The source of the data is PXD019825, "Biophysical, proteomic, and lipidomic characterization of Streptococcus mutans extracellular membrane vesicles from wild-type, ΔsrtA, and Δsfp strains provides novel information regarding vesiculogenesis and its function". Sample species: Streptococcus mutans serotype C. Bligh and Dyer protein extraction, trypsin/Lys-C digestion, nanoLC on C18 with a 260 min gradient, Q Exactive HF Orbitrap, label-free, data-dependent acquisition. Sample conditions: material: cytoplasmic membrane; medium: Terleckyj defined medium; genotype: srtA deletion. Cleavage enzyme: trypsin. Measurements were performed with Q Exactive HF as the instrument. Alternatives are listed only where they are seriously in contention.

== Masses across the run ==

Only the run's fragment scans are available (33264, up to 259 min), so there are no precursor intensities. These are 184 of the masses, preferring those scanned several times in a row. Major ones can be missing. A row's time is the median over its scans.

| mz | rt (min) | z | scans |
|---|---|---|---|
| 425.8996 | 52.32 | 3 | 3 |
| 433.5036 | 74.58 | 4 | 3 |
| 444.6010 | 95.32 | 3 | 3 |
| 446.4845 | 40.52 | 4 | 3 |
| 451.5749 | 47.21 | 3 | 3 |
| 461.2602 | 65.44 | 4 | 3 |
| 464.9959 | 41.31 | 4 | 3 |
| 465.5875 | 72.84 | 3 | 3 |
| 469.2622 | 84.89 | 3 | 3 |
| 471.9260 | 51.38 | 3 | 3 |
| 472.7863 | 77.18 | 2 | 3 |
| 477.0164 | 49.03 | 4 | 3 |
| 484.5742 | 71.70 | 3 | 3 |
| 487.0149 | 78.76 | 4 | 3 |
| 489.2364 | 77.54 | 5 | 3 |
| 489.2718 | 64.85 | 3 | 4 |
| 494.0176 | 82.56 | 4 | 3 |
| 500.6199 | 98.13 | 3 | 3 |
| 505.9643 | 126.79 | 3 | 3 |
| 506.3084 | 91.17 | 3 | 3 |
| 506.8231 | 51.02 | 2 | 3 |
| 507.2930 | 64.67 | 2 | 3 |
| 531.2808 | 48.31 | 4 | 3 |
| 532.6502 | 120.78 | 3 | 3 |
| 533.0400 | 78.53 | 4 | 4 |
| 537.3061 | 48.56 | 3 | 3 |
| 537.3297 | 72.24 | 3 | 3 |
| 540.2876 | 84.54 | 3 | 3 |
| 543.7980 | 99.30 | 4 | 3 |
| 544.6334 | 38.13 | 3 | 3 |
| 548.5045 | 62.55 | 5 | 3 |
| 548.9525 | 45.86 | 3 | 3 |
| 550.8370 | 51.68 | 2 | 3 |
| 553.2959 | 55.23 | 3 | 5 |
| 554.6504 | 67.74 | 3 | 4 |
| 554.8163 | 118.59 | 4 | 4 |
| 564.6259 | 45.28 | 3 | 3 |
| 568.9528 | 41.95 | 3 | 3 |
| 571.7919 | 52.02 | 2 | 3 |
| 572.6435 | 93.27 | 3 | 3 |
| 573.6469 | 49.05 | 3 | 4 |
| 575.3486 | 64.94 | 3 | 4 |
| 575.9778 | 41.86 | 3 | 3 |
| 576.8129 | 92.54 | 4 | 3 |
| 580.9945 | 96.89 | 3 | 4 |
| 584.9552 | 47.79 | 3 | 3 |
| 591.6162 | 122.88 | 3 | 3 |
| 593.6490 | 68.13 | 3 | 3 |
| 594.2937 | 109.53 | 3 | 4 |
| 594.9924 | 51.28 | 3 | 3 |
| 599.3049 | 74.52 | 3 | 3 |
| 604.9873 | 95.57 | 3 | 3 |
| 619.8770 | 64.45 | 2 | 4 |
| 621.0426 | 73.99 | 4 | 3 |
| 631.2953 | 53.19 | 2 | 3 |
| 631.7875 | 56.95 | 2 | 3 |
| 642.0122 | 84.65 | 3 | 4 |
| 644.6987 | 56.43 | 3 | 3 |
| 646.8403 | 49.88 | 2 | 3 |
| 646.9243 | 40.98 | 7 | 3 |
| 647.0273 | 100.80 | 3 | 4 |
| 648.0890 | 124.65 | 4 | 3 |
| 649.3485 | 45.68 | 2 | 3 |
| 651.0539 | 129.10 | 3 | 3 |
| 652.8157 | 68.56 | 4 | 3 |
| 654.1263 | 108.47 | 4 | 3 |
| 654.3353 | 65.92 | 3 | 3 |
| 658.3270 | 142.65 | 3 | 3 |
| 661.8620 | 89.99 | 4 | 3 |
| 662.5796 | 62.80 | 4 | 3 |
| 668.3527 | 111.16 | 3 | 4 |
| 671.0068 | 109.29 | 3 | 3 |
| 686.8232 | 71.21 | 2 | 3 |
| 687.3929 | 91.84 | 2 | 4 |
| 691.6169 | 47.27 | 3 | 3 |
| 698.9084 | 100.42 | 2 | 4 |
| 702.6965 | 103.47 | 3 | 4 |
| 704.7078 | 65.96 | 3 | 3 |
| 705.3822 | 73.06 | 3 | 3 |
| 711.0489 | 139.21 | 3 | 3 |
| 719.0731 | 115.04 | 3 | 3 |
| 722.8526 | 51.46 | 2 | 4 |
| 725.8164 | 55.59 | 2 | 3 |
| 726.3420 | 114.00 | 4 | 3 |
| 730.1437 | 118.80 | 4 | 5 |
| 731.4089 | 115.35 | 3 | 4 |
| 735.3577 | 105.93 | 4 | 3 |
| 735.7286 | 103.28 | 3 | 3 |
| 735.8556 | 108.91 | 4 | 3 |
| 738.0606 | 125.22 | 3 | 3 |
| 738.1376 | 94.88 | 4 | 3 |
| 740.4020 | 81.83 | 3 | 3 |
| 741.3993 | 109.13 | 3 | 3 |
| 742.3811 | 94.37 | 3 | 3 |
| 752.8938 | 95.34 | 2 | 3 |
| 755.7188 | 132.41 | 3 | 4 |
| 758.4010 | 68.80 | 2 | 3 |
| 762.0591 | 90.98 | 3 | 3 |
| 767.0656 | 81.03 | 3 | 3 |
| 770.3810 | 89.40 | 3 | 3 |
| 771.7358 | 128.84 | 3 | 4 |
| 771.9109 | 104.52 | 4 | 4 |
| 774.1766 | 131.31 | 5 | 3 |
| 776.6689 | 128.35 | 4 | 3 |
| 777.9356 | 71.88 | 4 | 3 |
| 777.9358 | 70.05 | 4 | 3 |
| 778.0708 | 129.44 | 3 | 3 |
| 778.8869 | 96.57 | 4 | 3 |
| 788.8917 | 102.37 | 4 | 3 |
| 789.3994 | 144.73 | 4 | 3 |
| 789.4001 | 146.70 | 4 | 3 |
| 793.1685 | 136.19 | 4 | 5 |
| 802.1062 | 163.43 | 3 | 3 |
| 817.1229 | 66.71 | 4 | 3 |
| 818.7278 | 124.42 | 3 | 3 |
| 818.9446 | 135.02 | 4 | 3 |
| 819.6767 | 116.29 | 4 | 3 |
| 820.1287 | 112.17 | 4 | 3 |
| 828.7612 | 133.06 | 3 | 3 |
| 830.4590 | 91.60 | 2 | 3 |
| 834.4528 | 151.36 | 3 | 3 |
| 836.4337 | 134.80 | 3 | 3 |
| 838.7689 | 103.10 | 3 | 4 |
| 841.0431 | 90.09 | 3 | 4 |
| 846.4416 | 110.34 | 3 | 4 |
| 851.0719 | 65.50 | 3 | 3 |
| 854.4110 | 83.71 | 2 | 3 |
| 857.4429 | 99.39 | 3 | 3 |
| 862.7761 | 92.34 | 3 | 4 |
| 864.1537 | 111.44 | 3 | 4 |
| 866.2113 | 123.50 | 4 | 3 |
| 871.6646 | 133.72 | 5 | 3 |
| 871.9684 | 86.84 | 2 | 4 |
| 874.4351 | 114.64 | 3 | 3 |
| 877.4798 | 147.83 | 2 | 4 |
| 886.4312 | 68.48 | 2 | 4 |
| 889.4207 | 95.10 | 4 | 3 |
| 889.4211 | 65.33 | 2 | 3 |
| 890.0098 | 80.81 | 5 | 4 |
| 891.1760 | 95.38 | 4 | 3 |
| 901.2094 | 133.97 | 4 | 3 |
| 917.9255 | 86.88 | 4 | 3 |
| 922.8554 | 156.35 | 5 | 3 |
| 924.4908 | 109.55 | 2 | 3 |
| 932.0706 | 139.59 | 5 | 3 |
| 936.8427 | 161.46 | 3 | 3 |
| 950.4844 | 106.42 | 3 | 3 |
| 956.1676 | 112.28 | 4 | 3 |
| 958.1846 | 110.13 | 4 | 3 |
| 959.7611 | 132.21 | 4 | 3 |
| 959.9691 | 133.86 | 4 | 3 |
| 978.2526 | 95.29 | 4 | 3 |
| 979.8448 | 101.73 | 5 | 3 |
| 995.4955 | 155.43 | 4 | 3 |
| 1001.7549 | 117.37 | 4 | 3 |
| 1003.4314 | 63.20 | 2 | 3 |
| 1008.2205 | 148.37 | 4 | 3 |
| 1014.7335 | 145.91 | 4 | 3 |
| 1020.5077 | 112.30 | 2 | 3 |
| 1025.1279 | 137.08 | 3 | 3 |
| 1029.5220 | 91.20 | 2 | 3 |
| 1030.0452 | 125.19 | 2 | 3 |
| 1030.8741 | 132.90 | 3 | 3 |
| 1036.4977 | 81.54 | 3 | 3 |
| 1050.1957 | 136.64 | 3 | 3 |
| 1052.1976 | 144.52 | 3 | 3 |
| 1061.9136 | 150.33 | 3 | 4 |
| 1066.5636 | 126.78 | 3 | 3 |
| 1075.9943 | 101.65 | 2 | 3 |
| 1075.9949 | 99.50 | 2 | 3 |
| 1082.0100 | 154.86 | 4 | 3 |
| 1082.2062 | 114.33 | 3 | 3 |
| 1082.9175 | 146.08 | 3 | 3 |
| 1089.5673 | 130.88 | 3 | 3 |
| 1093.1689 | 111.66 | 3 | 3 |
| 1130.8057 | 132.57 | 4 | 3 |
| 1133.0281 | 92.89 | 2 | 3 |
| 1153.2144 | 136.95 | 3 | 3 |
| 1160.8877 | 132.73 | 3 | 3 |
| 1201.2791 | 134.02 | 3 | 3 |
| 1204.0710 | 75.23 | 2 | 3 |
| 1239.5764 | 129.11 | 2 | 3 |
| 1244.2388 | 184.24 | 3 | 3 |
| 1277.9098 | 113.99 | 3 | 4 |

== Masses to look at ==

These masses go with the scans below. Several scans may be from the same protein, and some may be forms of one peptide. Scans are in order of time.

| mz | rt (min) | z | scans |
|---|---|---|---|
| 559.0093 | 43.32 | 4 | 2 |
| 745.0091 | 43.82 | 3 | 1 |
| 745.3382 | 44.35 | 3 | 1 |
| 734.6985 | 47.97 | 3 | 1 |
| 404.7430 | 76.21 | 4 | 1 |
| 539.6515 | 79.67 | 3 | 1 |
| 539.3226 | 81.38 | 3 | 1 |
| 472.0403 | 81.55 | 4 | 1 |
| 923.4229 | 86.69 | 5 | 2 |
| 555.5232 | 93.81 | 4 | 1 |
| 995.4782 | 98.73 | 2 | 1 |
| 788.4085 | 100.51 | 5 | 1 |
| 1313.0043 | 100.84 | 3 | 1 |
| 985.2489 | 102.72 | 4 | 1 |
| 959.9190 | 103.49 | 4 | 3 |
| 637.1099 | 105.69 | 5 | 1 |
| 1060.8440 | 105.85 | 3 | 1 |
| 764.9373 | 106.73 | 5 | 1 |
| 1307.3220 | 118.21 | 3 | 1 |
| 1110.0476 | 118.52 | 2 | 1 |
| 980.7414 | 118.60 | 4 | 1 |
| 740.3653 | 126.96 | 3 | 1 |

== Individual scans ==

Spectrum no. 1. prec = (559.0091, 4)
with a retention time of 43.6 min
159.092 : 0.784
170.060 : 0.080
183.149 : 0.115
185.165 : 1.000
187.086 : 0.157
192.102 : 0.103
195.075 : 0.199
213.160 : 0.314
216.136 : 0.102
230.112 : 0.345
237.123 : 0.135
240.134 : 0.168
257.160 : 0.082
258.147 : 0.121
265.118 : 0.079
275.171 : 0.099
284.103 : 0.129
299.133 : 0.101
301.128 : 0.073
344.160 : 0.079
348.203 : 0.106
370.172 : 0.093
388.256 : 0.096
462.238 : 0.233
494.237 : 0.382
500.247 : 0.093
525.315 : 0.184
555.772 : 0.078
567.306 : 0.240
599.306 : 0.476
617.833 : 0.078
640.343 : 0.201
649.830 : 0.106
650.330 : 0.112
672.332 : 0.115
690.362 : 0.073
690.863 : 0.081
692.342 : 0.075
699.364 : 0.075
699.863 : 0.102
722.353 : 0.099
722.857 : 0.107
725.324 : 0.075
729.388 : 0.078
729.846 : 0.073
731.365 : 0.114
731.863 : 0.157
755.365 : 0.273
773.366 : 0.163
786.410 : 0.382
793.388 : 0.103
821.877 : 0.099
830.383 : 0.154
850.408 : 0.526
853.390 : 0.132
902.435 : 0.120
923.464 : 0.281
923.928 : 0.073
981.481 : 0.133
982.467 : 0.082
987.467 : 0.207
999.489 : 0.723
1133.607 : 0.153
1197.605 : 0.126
Rank 1: TQSAWNSDSEKPFDDHLQK
Certainty: 99%
Other contenders: none in contention
Peaks accounted for: imm W (159.092), b2 (230.112), y2-18 (257.160), y2-17 (258.147), y2 (275.171), b3-18 (299.133), b4-18 (370.172), y3 (388.256), DHLQ internal (494.237), y8(2+) (500.247), y4 (525.315), y5 (640.343), y11(2+) (672.332), PFDDHL internal (725.324), y12(2+) (729.846), y6 (755.365), y13(2+) (773.366), y14-17(2+) (821.877), y14(2+) (830.383), y7 (902.435), y8-18 (981.481), y8-17 (982.467), y8 (999.489)

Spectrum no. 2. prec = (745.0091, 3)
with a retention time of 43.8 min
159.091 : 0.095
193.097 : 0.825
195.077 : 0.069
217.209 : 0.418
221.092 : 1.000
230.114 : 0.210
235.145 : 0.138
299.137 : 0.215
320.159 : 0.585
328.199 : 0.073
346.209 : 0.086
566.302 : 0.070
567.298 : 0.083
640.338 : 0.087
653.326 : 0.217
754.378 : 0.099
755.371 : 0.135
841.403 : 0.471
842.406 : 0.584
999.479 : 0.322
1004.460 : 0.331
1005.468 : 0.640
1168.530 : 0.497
Same neutral mass as scan 1, at another charge and at about the same time. Recurring here: scan 1's b2, y5, y6 and y8.
Rank 1: TQSAWNSDSEKPFDDHLQK
Certainty: 60%
Other contenders: none in contention
Peaks accounted for: imm W (159.091), b2 (230.114), b3-18 (299.137), y5 (640.338), y6 (755.371), y8 (999.479)
Likely also present: GYVYYSTSGYQAK/2 at m/z 743.85, with b2 (221.092), b3 (320.159), y3 (346.209), y6 (653.326), y7 (754.378), y8 (841.403)

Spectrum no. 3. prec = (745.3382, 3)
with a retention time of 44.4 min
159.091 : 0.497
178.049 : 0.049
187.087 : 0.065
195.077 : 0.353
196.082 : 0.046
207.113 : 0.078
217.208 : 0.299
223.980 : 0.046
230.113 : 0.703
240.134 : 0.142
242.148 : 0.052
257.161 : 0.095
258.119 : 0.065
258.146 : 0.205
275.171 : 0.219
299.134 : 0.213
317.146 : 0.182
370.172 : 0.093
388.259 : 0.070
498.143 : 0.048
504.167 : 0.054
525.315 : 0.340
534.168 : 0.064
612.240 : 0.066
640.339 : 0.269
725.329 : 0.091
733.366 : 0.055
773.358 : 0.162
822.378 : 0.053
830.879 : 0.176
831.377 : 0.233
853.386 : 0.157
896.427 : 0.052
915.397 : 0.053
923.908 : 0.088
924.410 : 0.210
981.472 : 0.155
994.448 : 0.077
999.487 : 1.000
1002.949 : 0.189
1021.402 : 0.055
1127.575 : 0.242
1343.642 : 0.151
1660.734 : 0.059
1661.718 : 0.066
Against scan 1, this peptide measures about 0.99 Da heavier. The peaks in common include that scan's b2, y2, y3, y4, y5, y8 and y13(2+). Moved by the same mass, divided by the ion's charge: that scan's y14(2+) to 830.879.
Rank 1: TQSAWN(deam)SDSEKPFDDHLQK
Certainty: 99%
Other contenders: none in contention
Peaks accounted for: imm W (159.091), b2 (230.113), LQ internal (242.148), y2-18 (257.161), y2-17 (258.146), y2 (275.171), b3-18 (299.134), b3 (317.146), b4-18 (370.172), y3 (388.259), WN(deam)SD internal (504.167), y4 (525.315), PFDDH internal (612.240), y5 (640.339), y13(2+) (773.358), y14-17(2+) (822.378), y14(2+) (830.879), y14(2+) M+1 (831.377), y15-17(2+) (915.397), y15(2+) (923.908), y8-18 (981.472), y17-17(2+) (994.448), y8 (999.487), y17(2+) (1002.949), y9 (1127.575), y11 (1343.642), y14 (1660.734)

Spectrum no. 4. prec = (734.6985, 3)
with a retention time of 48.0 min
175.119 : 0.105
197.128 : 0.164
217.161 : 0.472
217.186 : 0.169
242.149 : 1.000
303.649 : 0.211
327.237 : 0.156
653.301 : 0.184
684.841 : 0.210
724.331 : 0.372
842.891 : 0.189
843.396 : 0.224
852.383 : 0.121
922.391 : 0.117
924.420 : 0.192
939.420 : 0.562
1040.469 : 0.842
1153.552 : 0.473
Rank 1: GALLYSNN(deam)SKLTSQANSNYR
Certainty: 55%
Other contenders: GALLYSN(deam)NSKLTSQANSNYR [35%]
Peaks accounted for (first sequence): y1 (175.119), b3 (242.149), y5 (653.301), y12(2+) (684.841), y6 (724.331), y15(2+) (842.891), y15(2+) M+1 (843.396), y7 (852.383), y8-17 (922.391), y16(2+) (924.420), y8 (939.420), y9 (1040.469), y10 (1153.552)

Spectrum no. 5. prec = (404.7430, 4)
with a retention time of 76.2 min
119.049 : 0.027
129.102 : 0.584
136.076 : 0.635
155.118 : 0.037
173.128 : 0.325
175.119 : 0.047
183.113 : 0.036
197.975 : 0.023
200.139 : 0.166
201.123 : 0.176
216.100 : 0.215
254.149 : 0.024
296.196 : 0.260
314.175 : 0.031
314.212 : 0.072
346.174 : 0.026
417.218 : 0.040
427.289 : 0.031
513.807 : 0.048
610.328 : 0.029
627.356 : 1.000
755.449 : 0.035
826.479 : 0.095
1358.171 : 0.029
Rank 1: LSLLYSLAKPLNQR
Certainty: 99%
Other contenders: none in contention
Peaks accounted for: imm Y (136.076), a2 (173.128), y1 (175.119), b2-18 (183.113), AK internal (200.139), b2 (201.123), b3-18 (296.196), b3 (314.212), y3 (417.218), b4 (427.289), y9(2+) (513.807), y5-17 (610.328), y5 (627.356), y6 (755.449), y7 (826.479)

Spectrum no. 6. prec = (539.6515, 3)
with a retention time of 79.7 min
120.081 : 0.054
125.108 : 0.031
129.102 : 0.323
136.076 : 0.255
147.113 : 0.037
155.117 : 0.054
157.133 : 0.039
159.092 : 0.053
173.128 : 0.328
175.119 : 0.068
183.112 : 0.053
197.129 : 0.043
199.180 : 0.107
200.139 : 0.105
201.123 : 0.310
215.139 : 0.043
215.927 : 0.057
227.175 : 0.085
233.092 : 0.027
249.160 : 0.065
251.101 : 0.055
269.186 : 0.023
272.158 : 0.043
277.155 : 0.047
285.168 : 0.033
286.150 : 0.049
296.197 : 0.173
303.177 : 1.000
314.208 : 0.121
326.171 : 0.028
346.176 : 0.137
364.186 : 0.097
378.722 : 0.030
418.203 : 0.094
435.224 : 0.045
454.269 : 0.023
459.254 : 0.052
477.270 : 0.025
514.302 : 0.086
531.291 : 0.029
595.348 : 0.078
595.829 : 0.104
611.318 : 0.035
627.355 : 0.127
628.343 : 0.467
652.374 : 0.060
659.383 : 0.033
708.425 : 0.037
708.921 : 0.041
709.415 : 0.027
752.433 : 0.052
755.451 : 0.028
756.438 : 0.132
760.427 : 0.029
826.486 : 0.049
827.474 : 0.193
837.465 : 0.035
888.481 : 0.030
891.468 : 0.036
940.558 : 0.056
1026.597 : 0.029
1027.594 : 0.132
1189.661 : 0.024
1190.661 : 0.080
Compared with scan 5, this peptide measures about 0.99 Da heavier. Recurring here: scan 5's b2, b3 and y1. Moved by the same mass, divided by the ion's charge: that scan's y3 to 418.203, y5 to 628.343, y6 to 756.438, y7 to 827.474, y9(2+) to 514.302.
Rank 1: LSLLYSLAKPLN(deam)QR
Certainty: 99%
Other contenders: none in contention
Peaks accounted for: imm Y (136.076), a2 (173.128), y1 (175.119), b2-18 (183.112), LL-28 internal (199.180), AK internal (200.139), b2 (201.123), LL internal (227.175), YS-18 internal (233.092), LY-28 internal (249.160), YS internal (251.101), SLA internal (272.158), LY internal (277.155), y2-18 (285.168), y2-17 (286.150), b3-18 (296.197), y2 (303.177), b3 (314.208), PLN(deam) internal (326.171), LYS-18 internal (346.176), LYS internal (364.186), y6(2+) (378.722), y3 (418.203), YSLA internal (435.224), KPLN(deam) internal (454.269), SLLY internal (477.270), y9(2+) (514.302), y4 (531.291), y10(2+) (595.829), y5-17 (611.318), y5 (628.343), y11(2+) (652.374), b6-18 (659.383), y12(2+) (708.921), y13(2+) (752.433), y6 (756.438), y7 (827.474), y8 (940.558), y9 (1027.594), y10 (1190.661)

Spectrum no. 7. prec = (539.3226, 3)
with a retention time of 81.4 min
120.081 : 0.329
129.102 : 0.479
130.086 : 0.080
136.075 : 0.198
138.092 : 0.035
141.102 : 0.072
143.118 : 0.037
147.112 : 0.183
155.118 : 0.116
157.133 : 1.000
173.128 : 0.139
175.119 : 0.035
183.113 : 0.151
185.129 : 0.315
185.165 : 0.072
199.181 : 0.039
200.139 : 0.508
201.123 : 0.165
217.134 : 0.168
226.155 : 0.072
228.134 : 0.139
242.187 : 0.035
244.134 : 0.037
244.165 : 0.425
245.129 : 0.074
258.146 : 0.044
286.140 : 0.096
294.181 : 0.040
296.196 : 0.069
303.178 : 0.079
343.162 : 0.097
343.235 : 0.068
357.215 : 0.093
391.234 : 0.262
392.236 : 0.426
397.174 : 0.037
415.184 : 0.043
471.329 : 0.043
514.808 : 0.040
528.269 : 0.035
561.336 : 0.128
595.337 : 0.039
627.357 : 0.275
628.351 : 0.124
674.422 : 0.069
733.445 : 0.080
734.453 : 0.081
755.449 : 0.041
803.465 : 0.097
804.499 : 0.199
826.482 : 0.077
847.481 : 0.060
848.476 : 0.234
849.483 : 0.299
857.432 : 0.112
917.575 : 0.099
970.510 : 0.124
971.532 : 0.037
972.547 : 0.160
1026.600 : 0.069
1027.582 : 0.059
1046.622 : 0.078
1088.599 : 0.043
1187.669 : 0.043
The same neutral mass as scan 5, in a different charge state, but 5 min later. Recurring here: scan 5's b2, y1, y5, y6 and y7.
Rank 1: LSLLYSLAKPLNQR
Certainty: 90%
Other contenders: none in contention
Peaks accounted for: imm Y (136.075), a2 (173.128), y1 (175.119), b2-18 (183.113), b2 (201.123), b3-18 (296.196), y2 (303.178), y10(2+) (595.337), y5 (627.357), y6 (755.449), y7 (826.482), y9 (1026.600)

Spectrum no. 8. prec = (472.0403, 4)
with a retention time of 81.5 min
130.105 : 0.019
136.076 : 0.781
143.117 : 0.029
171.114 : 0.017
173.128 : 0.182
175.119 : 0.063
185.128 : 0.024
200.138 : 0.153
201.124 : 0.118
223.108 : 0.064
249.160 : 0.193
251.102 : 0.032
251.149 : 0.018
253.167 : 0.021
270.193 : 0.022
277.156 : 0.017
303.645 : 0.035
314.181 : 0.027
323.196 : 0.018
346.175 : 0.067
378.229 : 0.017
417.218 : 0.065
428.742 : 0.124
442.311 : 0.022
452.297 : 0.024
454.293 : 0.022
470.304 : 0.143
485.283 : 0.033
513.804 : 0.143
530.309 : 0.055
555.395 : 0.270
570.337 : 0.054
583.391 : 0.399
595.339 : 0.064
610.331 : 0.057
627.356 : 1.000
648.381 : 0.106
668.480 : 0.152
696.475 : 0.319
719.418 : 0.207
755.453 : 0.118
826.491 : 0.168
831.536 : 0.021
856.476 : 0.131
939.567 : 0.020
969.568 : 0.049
Against scan 7, the neutral mass is about 269.19 Da heavier. Shared peaks include that scan's y1, y5, y6, y7 and y10(2+). Shifted by that mass: that scan's b2 to 470.304 (b4 here).
Rank 1: LRLSLLYSLAKPLNQR
Certainty: 99%
Other contenders: none in contention
Peaks accounted for: imm Y (136.076), LS-28 internal (173.128), y1 (175.119), LA internal (185.128), AK internal (200.138), LS internal (201.124), YS-28 internal (223.108), YS internal (251.102), b2-17 (253.167), b2 (270.193), y5(2+) (314.181), y6(2+) (378.229), y3 (417.218), a4 (442.311), b4-18 (452.297), b4 (470.304), y9(2+) (513.804), y4 (530.309), a5 (555.395), b5 (583.391), y10(2+) (595.339), y5-17 (610.331), y5 (627.356), a6 (668.480), b6 (696.475), y6 (755.453), y7 (826.491), y8 (939.567)
Likely also present: YIAVLHAFNLVR/3 at m/z 472.61, with b2 (277.156), y5 (648.381), y6 (719.418), y7 (856.476), y8 (969.568)

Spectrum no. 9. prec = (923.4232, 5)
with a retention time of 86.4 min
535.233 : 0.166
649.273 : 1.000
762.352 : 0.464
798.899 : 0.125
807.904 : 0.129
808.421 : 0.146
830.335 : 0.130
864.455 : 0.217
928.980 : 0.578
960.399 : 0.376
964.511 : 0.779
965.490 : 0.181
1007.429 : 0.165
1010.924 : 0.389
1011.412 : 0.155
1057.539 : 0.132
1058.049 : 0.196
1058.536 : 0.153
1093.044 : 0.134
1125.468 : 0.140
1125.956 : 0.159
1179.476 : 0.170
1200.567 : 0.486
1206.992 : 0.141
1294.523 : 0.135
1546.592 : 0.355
Rank 1: GIHKNDKAANDHLSILEAWSYNDTPYLHDDGDNMINMDNR
Certainty: 90%
Other contenders: none in contention
Peaks accounted for: y4 (535.233), y5 (649.273), y6 (762.352), y14(2+) (830.335), b8 (864.455), b17(2+) (928.980), y16(2+) (960.399), b18(2+) (964.511), y8 (1007.429), y17(2+) (1010.924), b19(2+) (1057.539), b19(2+) M+1 (1058.049), y19(2+) (1125.468), y10 (1179.476), y20(2+) (1206.992), y11 (1294.523), y13 (1546.592)

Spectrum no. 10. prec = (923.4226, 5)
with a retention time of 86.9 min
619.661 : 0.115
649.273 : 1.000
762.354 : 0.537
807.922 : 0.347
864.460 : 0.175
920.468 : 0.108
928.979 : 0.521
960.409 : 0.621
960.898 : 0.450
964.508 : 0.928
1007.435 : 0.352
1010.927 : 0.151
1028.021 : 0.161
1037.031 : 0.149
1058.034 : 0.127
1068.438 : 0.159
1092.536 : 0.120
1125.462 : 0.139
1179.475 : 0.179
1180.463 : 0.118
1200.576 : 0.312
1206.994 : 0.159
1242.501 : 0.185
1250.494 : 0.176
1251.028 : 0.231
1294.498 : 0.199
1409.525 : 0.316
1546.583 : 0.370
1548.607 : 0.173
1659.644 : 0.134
The same precursor as scan 9. Shared peaks include scan 9's y8, y10, y11, y13, y16(2+), y17(2+), y19(2+) and y20(2+).
Rank 1: GIHKNDKAANDHLSILEAWSYNDTPYLHDDGDNMINMDNR
Certainty: 90%
Other contenders: none in contention
Peaks accounted for: b17(3+) (619.661), y5 (649.273), y6 (762.354), b15(2+) (807.922), b8 (864.460), b17-17(2+) (920.468), b17(2+) (928.979), y16(2+) (960.409), b18(2+) (964.508), y8 (1007.435), y17(2+) (1010.927), y18(2+) (1068.438), b20-17(2+) (1092.536), y19(2+) (1125.462), y10 (1179.475), y20(2+) (1206.994), y21(2+) (1250.494), y11 (1294.498), y12 (1409.525), y13 (1546.583)

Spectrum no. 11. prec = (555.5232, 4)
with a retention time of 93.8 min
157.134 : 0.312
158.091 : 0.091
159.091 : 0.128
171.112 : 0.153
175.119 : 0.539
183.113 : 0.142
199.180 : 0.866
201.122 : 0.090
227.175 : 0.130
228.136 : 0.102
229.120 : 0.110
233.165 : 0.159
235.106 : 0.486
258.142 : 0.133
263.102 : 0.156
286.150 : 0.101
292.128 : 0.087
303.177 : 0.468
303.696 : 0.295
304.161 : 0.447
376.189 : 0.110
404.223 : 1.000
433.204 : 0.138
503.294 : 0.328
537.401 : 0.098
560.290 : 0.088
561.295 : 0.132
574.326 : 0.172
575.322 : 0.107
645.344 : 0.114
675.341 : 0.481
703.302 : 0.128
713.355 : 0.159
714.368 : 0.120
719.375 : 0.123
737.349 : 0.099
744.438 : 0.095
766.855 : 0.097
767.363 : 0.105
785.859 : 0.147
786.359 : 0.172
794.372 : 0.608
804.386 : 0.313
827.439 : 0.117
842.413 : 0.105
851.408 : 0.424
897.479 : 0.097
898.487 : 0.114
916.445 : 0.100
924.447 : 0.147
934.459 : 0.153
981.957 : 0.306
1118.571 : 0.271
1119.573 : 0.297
Rank 1: DFRPLLMTWWPDQETQR
Certainty: 90%
Other contenders: none in contention
Peaks accounted for: y1-17 (158.091), imm W (159.091), y1 (175.119), a2 (235.106), b2 (263.102), y2-17 (286.150), y2 (303.177), y3 (404.223), b11-18(2+) (713.355)

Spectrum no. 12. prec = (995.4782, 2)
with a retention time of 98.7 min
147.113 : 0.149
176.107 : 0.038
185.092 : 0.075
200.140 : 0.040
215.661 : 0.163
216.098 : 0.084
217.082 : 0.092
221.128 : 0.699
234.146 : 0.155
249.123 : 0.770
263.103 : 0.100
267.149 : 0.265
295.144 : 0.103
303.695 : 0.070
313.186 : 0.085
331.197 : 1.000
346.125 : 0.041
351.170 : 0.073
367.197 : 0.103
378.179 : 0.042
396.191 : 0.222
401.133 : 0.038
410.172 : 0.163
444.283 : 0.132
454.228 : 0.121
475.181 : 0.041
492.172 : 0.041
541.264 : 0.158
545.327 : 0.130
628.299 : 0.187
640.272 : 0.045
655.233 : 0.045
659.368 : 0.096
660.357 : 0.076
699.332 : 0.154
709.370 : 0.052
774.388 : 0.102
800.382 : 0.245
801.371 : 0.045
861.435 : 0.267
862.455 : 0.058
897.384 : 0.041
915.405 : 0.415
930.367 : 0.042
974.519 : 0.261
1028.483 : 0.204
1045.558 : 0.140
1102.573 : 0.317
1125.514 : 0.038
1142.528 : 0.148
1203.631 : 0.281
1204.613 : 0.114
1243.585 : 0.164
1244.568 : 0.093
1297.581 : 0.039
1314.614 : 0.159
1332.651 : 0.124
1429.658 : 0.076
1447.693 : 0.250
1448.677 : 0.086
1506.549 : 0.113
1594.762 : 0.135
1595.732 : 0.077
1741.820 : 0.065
Rank 1: TFFFDETGALSNN(deam)TLPSK
Certainty: 65%
Other contenders: TFFFDETGALSN(deam)NTLPSK [35%]
Positional isomers that this scan does not fully resolve.
Peaks accounted for (first sequence): y1 (147.113), PS internal (185.092), N(deam)T internal (217.082), a2 (221.128), y2 (234.146), b2 (249.123), FD internal (263.103), FF-28 internal (267.149), FF internal (295.144), y3-18 (313.186), y3 (331.197), DET internal (346.125), b3-18 (378.179), b3 (396.191), FFD internal (410.172), y4 (444.283), y5 (545.327), b5-18 (640.272), y6 (660.357), y7 (774.388), y8 (861.435), y9 (974.519), y10 (1045.558), y11 (1102.573), y12 (1203.631), y13 (1332.651), y14-18 (1429.658), y14 (1447.693), y15 (1594.762), y16 (1741.820)

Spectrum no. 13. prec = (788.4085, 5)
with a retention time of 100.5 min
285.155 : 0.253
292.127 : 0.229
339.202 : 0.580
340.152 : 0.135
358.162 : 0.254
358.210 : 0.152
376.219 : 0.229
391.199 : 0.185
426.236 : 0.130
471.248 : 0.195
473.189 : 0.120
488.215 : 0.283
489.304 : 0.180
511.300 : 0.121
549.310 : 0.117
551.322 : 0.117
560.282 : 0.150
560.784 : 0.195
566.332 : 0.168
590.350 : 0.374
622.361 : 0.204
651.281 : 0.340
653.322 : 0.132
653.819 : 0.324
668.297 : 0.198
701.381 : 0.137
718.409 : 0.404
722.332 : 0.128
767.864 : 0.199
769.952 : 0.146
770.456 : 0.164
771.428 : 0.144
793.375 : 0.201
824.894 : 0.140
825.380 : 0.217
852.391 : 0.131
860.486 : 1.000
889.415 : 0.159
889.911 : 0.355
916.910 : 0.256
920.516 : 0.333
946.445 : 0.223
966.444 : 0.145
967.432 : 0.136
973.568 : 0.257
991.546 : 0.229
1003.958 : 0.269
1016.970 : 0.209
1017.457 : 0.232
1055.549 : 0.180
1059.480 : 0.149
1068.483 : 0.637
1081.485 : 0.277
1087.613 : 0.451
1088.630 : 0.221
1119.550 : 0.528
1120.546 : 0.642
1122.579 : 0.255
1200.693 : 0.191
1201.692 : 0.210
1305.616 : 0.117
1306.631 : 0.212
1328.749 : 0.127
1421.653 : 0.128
Rank 1: QYVNYMNAQLGIHQTYNTATSPLQLNLAAQTIQTK at M+1
Certainty: 35%
Other contenders: QYVNYMN(deam)AQLGIHQTYNTATSPLQLNLAAQTIQTK [25%]; QYVNYMNAQLGIHQTYN(deam)TATSPLQLNLAAQTIQTK [15%]; QYVNYMNAQ(deam)LGIHQTYNTATSPLQLNLAAQTIQTK [5%]
The extra dalton could be deamidation or an isotope peak.
Peaks accounted for (first sequence): b2 (292.127), PLQ internal (339.202), y3-18 (358.210), y3 (376.219), b3 (391.199), SPLQ internal (426.236), b4-17 (488.215), y4 (489.304), PLQLN internal (566.332), y5 (590.350), b5-17 (651.281), b5 (668.297), y6-17 (701.381), y6 (718.409), y14(2+) (769.952), y14(2+) M+1 (770.456), y7-18 (771.428), y8 (860.486), y9 (973.568), y10 (1087.613), y11 (1200.693), y11 M+1 (1201.692), y12 (1328.749)

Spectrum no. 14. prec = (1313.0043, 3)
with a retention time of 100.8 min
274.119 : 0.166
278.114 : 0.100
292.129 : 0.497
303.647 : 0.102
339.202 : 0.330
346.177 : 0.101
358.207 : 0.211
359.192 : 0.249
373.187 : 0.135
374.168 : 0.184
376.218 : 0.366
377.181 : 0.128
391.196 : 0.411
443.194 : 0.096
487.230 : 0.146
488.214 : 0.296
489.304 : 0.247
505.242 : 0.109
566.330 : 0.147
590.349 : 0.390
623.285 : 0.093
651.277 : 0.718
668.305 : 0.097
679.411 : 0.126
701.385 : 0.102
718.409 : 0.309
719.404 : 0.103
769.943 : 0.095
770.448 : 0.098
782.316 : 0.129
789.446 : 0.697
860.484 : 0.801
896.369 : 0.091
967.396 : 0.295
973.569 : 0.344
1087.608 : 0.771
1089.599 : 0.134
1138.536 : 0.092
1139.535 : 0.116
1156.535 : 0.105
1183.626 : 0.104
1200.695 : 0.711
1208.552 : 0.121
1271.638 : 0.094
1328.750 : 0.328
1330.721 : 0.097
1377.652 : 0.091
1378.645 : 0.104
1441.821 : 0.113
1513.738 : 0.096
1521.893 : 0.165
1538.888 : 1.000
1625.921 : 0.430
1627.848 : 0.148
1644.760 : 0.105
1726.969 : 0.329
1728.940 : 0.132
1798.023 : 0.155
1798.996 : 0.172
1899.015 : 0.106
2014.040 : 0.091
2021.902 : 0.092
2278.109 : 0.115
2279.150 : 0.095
Rank 1: QYVNYMNAQLGIHQTYNTATSPLQLNLAAQTIQTK
Certainty: 99%
Other contenders: none in contention
Peaks accounted for: b2-18 (274.119), NY internal (278.114), b2 (292.129), PLQ internal (339.202), y3-18 (358.207), y3-17 (359.192), b3-18 (373.187), b3-17 (374.168), y3 (376.218), YVN internal (377.181), b3 (391.196), b4-18 (487.230), b4-17 (488.214), y4 (489.304), b4 (505.242), PLQLN internal (566.330), y5 (590.349), b5-17 (651.277), b5 (668.305), PLQLNL internal (679.411), y6-17 (701.385), y6 (718.409), y14(2+) (769.943), y14(2+) M+1 (770.448), b6-17 (782.316), y7 (789.446), y8 (860.484), b7-17 (896.369), b8-17 (967.396), y9 (973.569), y10 (1087.608), b20(2+) (1156.535), y11 (1200.695), b10-17 (1208.552), y12 (1328.750), b12-18 (1377.652), b12-17 (1378.645), y13 (1441.821), y14 (1538.888), y15 (1625.921), y16 (1726.969), y17 (1798.023), b17-17 (2021.902)

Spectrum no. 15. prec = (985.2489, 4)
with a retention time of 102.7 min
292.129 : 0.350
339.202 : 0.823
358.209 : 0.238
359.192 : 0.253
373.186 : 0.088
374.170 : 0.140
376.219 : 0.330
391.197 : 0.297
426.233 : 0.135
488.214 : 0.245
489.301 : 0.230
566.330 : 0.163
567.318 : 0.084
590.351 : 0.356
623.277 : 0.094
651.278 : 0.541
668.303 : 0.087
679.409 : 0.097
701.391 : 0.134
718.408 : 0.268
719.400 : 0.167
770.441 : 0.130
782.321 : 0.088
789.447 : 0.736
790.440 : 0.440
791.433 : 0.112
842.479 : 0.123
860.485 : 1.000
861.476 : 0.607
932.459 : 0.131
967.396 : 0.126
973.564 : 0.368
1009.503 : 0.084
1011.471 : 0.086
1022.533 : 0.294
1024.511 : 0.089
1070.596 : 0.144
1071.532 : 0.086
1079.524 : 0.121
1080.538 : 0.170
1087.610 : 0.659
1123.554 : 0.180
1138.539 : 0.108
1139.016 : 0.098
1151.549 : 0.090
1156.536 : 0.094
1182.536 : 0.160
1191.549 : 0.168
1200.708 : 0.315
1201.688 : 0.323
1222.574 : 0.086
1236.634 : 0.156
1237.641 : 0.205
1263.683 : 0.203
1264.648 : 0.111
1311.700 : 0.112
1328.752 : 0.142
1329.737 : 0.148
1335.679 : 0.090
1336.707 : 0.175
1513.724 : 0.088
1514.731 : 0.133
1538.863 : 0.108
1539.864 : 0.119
Relative to scan 14, this peptide measures about 0.98 Da heavier. The peaks in common include scan 14's y3, y4, y5, y6, y7, y8, y9 and y10. Shifted by that mass, divided by the ion's charge: scan 14's y12 to 1329.737, y14 to 1539.864, y14(2+) to 770.441.
Rank 1: QYVNYMNAQLGIHQTYNTATSPLQ(deam)LNLAAQTIQTK
Certainty: 70%
Other contenders: none in contention
Peaks accounted for: b2 (292.129), y3-18 (358.209), y3-17 (359.192), b3-18 (373.186), b3-17 (374.170), y3 (376.219), b3 (391.197), b4-17 (488.214), y4 (489.301), y5 (590.351), b5-17 (651.278), b5 (668.303), y6 (718.408), y14(2+) (770.441), b6-17 (782.321), y7 (789.447), y8-18 (842.479), y8 (860.485), b8-17 (967.396), y9 (973.564), b17-17(2+) (1011.471), y10 (1087.610), b20(2+) (1156.536), b21-17(2+) (1191.549), y12 (1329.737), b13-18 (1514.731), y14 (1539.864)

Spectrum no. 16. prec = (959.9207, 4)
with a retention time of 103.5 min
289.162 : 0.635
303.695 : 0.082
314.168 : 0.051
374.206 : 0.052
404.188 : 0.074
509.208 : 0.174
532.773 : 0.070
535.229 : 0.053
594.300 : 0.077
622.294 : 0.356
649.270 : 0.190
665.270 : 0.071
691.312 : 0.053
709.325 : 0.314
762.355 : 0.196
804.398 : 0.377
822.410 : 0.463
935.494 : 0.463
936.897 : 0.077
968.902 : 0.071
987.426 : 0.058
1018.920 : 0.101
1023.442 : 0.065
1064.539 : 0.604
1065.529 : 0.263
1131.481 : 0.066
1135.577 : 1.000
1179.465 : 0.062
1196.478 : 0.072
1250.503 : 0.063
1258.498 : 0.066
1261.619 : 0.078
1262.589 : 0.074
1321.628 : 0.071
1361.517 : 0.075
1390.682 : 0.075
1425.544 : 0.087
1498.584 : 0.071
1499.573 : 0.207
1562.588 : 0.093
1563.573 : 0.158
Compared with scan 9, the neutral mass is about 776.43 Da lighter. Recurring here: scan 9's y4, y5 and y6.
Rank 1: AANDHLSILEAWSYNDTPYLHDDGDNM(ox)INMDNR
Certainty: 99%
Other contenders: none in contention
Peaks accounted for: y2 (289.162), LEA internal (314.168), PYL internal (374.206), y3 (404.188), b5 (509.208), b10(2+) (532.773), y4 (535.229), a6 (594.300), b6 (622.294), y5 (649.270), b7-18 (691.312), b7 (709.325), y6 (762.355), b8-18 (804.398), b8 (822.410), b9 (935.494), y17(2+) (1018.920), y8 (1023.442), b10 (1064.539), y10-64 (1131.481), b11 (1135.577), y21(2+) (1258.498), b13-18 (1390.682), y12 (1425.544), y13 (1562.588)

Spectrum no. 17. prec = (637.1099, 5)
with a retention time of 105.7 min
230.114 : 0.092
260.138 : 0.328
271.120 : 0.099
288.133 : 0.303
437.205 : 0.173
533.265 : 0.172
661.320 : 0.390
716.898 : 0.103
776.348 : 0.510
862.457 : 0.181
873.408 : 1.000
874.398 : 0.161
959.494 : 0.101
Rank 1: TWTQSTEKDFRPLLMTWWPDQETQR at M+1
Certainty: 60%
Other contenders: none in contention
Peaks accounted for: TQ internal (230.114), a2 (260.138), b2 (288.133), y7(2+) (437.205), y4 (533.265), y5 (661.320), y6 (776.348), y7 (873.408)

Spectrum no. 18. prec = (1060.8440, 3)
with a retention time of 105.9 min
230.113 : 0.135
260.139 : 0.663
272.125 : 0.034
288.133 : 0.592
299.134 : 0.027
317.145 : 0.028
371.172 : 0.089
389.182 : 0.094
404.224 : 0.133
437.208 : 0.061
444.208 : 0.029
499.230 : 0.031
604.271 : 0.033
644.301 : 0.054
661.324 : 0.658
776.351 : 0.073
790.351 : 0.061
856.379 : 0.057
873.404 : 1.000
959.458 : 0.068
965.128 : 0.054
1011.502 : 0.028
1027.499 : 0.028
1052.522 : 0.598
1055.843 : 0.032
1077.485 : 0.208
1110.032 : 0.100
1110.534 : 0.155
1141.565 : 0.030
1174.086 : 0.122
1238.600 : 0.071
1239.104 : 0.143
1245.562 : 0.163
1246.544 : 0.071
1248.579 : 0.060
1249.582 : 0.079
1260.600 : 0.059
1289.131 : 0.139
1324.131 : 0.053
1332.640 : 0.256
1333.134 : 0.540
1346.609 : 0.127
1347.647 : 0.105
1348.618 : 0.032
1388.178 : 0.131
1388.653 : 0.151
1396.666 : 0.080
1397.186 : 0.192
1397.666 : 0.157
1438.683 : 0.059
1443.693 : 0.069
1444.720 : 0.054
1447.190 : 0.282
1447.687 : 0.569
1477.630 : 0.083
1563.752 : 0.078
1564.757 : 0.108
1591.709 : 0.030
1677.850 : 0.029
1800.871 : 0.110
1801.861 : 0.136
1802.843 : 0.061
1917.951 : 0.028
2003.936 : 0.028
Rank 1: TWTQSTEKDFRPLLMTWWPDQETQR
Certainty: 99%
Other contenders: none in contention
Peaks accounted for: TQ internal (230.113), a2 (260.139), b2 (288.133), TQS-18 internal (299.134), TQS internal (317.145), b3-18 (371.172), b3 (389.182), y3 (404.224), y7(2+) (437.208), b4-18 (499.230), b5 (604.271), y5-17 (644.301), y5 (661.324), y6 (776.351), y7-17 (856.379), y7 (873.404), y23(3+) (965.128), y16(2+) (1052.522), b9 (1077.485), y17(2+) (1110.032), y17(2+) M+1 (1110.534), y18(2+) (1174.086), y19(2+) (1238.600), y19(2+) M+1 (1239.104), y9 (1245.562), b20(2+) (1260.600), y20(2+) (1289.131), y21-17(2+) (1324.131), y21(2+) (1332.640), y21(2+) M+1 (1333.134), y10 (1346.609), y22(2+) (1396.666), y23-17(2+) (1438.683), y23(2+) (1447.190), y23(2+) M+1 (1447.687), y11 (1477.630), y14 (1800.871), y14 M+1 (1801.861), b16-18 (1917.951)

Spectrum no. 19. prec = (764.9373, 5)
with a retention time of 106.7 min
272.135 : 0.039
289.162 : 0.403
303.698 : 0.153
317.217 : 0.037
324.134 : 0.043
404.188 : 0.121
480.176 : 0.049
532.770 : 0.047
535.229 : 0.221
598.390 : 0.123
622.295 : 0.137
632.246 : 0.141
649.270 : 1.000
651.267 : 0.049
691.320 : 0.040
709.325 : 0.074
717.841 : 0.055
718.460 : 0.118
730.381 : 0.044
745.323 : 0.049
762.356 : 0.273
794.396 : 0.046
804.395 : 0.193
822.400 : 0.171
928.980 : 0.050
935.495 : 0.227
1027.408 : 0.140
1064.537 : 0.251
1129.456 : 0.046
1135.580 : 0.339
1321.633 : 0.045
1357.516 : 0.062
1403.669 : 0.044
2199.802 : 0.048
Compared with scan 16, the neutral mass is about 16.00 Da lighter. The peaks in common include scan 16's b10, b10(2+), b11, y2, y3, y4, y5 and y6.
Rank 1: AANDHLSILEAWSYNDTPYLHDDGDNMINMDNR
Certainty: 90%
Other contenders: none in contention
Peaks accounted for: y2-17 (272.135), y2 (289.162), y3 (404.188), SYND internal (480.176), b10(2+) (532.770), y4 (535.229), b6 (622.295), y5-17 (632.246), y5 (649.270), b7-18 (691.320), b7 (709.325), y6-17 (745.323), y6 (762.356), b8-18 (804.395), b8 (822.400), b9 (935.495), b10 (1064.537), b11 (1135.580)

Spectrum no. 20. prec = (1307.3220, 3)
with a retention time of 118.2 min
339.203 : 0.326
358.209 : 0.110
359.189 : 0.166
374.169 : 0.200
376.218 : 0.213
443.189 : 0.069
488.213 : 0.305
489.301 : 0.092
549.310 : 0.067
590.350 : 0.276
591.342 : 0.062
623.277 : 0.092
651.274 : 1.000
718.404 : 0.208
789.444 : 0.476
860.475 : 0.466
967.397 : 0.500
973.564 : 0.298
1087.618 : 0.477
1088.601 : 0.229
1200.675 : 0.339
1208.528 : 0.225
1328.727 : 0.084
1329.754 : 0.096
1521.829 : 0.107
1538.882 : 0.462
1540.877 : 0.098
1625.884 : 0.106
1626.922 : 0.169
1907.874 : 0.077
Relative to scan 14, this peptide measures about 17.05 Da lighter. Recurring here: that scan's y6, y7, y8, y9, y10, y11, y12 and y14. Shifted by that mass: that scan's b5 to 651.274.
Rank 1: (pyro)-QYVNYMNAQLGIHQTYNTATSPLQLNLAAQTIQTK
Certainty: 99%
Other contenders: none in contention
Peaks accounted for: PLQ internal (339.203), y3-18 (358.209), y3-17 (359.189), b3 (374.169), y3 (376.218), b4 (488.213), y4 (489.301), y5 (590.350), a5 (623.277), b5 (651.274), y6 (718.404), y7 (789.444), y8 (860.475), b8 (967.397), y9 (973.564), y10 (1087.618), y11 (1200.675), b10 (1208.528), y12 (1328.727), y14 (1538.882), b16 (1907.874)

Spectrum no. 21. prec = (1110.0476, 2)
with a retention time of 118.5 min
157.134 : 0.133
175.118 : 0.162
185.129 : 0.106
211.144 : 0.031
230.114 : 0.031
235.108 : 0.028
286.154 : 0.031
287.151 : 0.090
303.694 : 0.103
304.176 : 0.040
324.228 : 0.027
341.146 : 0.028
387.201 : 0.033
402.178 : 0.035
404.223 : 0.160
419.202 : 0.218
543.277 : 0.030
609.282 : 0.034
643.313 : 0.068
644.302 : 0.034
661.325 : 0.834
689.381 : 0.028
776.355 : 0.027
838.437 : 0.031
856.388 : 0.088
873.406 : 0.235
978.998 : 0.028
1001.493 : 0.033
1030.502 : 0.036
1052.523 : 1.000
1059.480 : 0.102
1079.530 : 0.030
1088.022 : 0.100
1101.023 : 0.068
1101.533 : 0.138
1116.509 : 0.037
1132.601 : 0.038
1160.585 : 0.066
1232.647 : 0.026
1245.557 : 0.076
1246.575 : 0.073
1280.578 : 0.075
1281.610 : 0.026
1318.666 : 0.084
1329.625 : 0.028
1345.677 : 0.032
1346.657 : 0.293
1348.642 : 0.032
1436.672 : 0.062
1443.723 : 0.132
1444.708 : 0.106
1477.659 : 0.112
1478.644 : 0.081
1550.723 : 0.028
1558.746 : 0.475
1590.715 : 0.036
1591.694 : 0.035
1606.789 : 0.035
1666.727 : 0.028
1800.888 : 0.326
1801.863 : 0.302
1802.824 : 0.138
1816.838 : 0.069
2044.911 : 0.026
Against scan 18, the neutral mass is about 961.43 Da lighter. Recurring here: that scan's y3, y5, y6, y7, y9, y11, y14 and y16(2+).
Rank 1: DFRPLLMTWWPDQETQR
Certainty: 90%
Other contenders: none in contention
Peaks accounted for: y1 (175.118), PL internal (211.144), TQ internal (230.114), a2 (235.108), y2-17 (286.154), FR internal (304.176), PLL internal (324.228), PDQ internal (341.146), y3-17 (387.201), b3-17 (402.178), y3 (404.223), b3 (419.202), y5-18 (643.313), y5-17 (644.302), y5 (661.325), y6 (776.355), y7-17 (856.388), y7 (873.406), y15(2+) (978.998), y16(2+) (1052.523), y8 (1059.480), precursor-18(2+) (1101.023), precursor-17(2+) (1101.533), a9 (1132.601), b9 (1160.585), y9 (1245.557), a10 (1318.666), b10-17 (1329.625), b10 (1346.657), b11 (1443.723), y11 (1477.659), b12 (1558.746), y12 (1590.715), y14 (1800.888)

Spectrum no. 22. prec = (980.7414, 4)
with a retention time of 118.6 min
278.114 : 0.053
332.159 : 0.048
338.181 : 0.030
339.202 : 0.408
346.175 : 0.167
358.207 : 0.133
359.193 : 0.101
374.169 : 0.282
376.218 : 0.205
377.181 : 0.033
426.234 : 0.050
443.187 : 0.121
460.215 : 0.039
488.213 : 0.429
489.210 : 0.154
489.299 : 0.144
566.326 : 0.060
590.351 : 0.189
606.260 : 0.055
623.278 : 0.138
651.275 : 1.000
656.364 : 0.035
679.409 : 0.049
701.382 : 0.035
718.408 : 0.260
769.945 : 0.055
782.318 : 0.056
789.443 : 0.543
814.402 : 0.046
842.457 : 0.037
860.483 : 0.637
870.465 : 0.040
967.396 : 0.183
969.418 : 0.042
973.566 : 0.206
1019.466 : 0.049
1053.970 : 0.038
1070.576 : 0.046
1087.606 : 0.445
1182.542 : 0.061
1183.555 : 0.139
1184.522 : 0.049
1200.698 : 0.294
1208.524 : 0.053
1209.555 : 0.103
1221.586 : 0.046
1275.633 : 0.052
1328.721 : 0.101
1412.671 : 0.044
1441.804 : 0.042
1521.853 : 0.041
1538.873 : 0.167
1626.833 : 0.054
Same neutral mass as scan 20, in a different charge state and at about the same time. The peaks in common include scan 20's y5, y6, y7, y8, y9, y10, y11 and y14.
Rank 1: (pyro)-QYVNYMNAQLGIHQTYNTATSPLQLNLAAQTIQTK
Certainty: 90%
Other contenders: none in contention
Peaks accounted for: NY internal (278.114), PLQ internal (339.202), a3 (346.175), y3-18 (358.207), y3-17 (359.193), b3 (374.169), y3 (376.218), YVN internal (377.181), SPLQ internal (426.234), a4 (460.215), b4 (488.213), y4 (489.299), PLQLN internal (566.326), y5 (590.351), a5 (623.278), b5 (651.275), y12-17(2+) (656.364), PLQLNL internal (679.409), y6-17 (701.382), y6 (718.408), y14(2+) (769.945), b6 (782.318), y7 (789.443), y8 (860.483), b8 (967.396), y9 (973.566), y10-17 (1070.576), y10 (1087.606), b21-18(2+) (1182.542), y11 (1200.698), b10 (1208.524), y14-17 (1521.853), y14 (1538.873), y30-17(2+) (1626.833)

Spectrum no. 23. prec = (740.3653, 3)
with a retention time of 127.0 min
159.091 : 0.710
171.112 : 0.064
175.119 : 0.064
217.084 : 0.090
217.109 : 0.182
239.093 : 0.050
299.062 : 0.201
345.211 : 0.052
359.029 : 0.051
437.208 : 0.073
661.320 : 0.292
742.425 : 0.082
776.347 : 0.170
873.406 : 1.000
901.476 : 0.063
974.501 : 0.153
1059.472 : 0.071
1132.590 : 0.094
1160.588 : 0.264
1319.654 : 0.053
The same neutral mass as scan 21, at another charge, but 8 min later. The peaks in common include that scan's b9, y1, y5, y6, y7 and y8.
Rank 1: DFRPLLMTWWPDQETQR
Certainty: 90%
Other contenders: none in contention
Peaks accounted for: imm W (159.091), y1 (175.119), y7(2+) (437.208), y5 (661.320), b6 (742.425), y6 (776.347), y7 (873.406), b8 (974.501), y8 (1059.472), a9 (1132.590), b9 (1160.588)

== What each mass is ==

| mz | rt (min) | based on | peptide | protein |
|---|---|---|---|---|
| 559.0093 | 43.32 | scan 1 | TQSAWNSDSEKPFDDHLQK | gtfC |
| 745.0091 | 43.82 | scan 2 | TQSAWNSDSEKPFDDHLQK (uncertain) | gtfC, if the peptide is right |
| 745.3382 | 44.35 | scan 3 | TQSAWN(deam)SDSEKPFDDHLQK | gtfC |
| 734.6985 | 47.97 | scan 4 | GALLYSNN(deam)SKLTSQANSNYR (uncertain) | gtfC |
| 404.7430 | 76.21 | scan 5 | LSLLYSLAKPLNQR | gtfC |
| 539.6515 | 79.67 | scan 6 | LSLLYSLAKPLN(deam)QR | gtfC |
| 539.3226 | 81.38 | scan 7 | LSLLYSLAKPLNQR | gtfC |
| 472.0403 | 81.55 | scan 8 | LRLSLLYSLAKPLNQR | gtfC |
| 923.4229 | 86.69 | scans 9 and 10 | GIHKNDKAANDHLSILEAWSYNDTPYLHDDGDNMINMDNR | gtfC |
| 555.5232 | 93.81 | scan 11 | DFRPLLMTWWPDQETQR | gtfC |
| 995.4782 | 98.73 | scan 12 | TFFFDETGALSNN(deam)TLPSK (site uncertain) | gtfC |
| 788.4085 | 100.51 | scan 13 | QYVNYMNAQLGIHQTYNTATSPLQLNLAAQTIQTK at M+1 (only a guess) | gtfC, if the peptide is right |
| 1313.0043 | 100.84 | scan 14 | QYVNYMNAQLGIHQTYNTATSPLQLNLAAQTIQTK | gtfC |
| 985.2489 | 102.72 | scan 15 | QYVNYMNAQLGIHQTYNTATSPLQ(deam)LNLAAQTIQTK (uncertain) | gtfC, if the peptide is right |
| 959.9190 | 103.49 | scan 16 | AANDHLSILEAWSYNDTPYLHDDGDNM(ox)INMDNR | gtfC |
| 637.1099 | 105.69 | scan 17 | TWTQSTEKDFRPLLMTWWPDQETQR at M+1 (uncertain) | gtfC, if the peptide is right |
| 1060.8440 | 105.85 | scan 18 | TWTQSTEKDFRPLLMTWWPDQETQR | gtfC |
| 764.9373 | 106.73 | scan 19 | AANDHLSILEAWSYNDTPYLHDDGDNMINMDNR | gtfC |
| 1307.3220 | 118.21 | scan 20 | (pyro)-QYVNYMNAQLGIHQTYNTATSPLQLNLAAQTIQTK | gtfC |
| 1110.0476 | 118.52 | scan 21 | DFRPLLMTWWPDQETQR | gtfC |
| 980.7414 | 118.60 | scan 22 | (pyro)-QYVNYMNAQLGIHQTYNTATSPLQLNLAAQTIQTK | gtfC |
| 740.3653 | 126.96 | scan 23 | DFRPLLMTWWPDQETQR | gtfC |

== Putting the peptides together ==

- Scans 1, 3, 4, 5, 6, 7, 8, 9, 10, 11, 12, 14, 16, 18, 19, 20, 21, 22 and 23: 10 peptides of Glucosyltransferase-SI (gtfC, P13470). These scans cover residues 215-232, 283-342, 366-404 and 499-554 of its 1455 residues. Scans 2, 13, 15 and 17 may belong here too.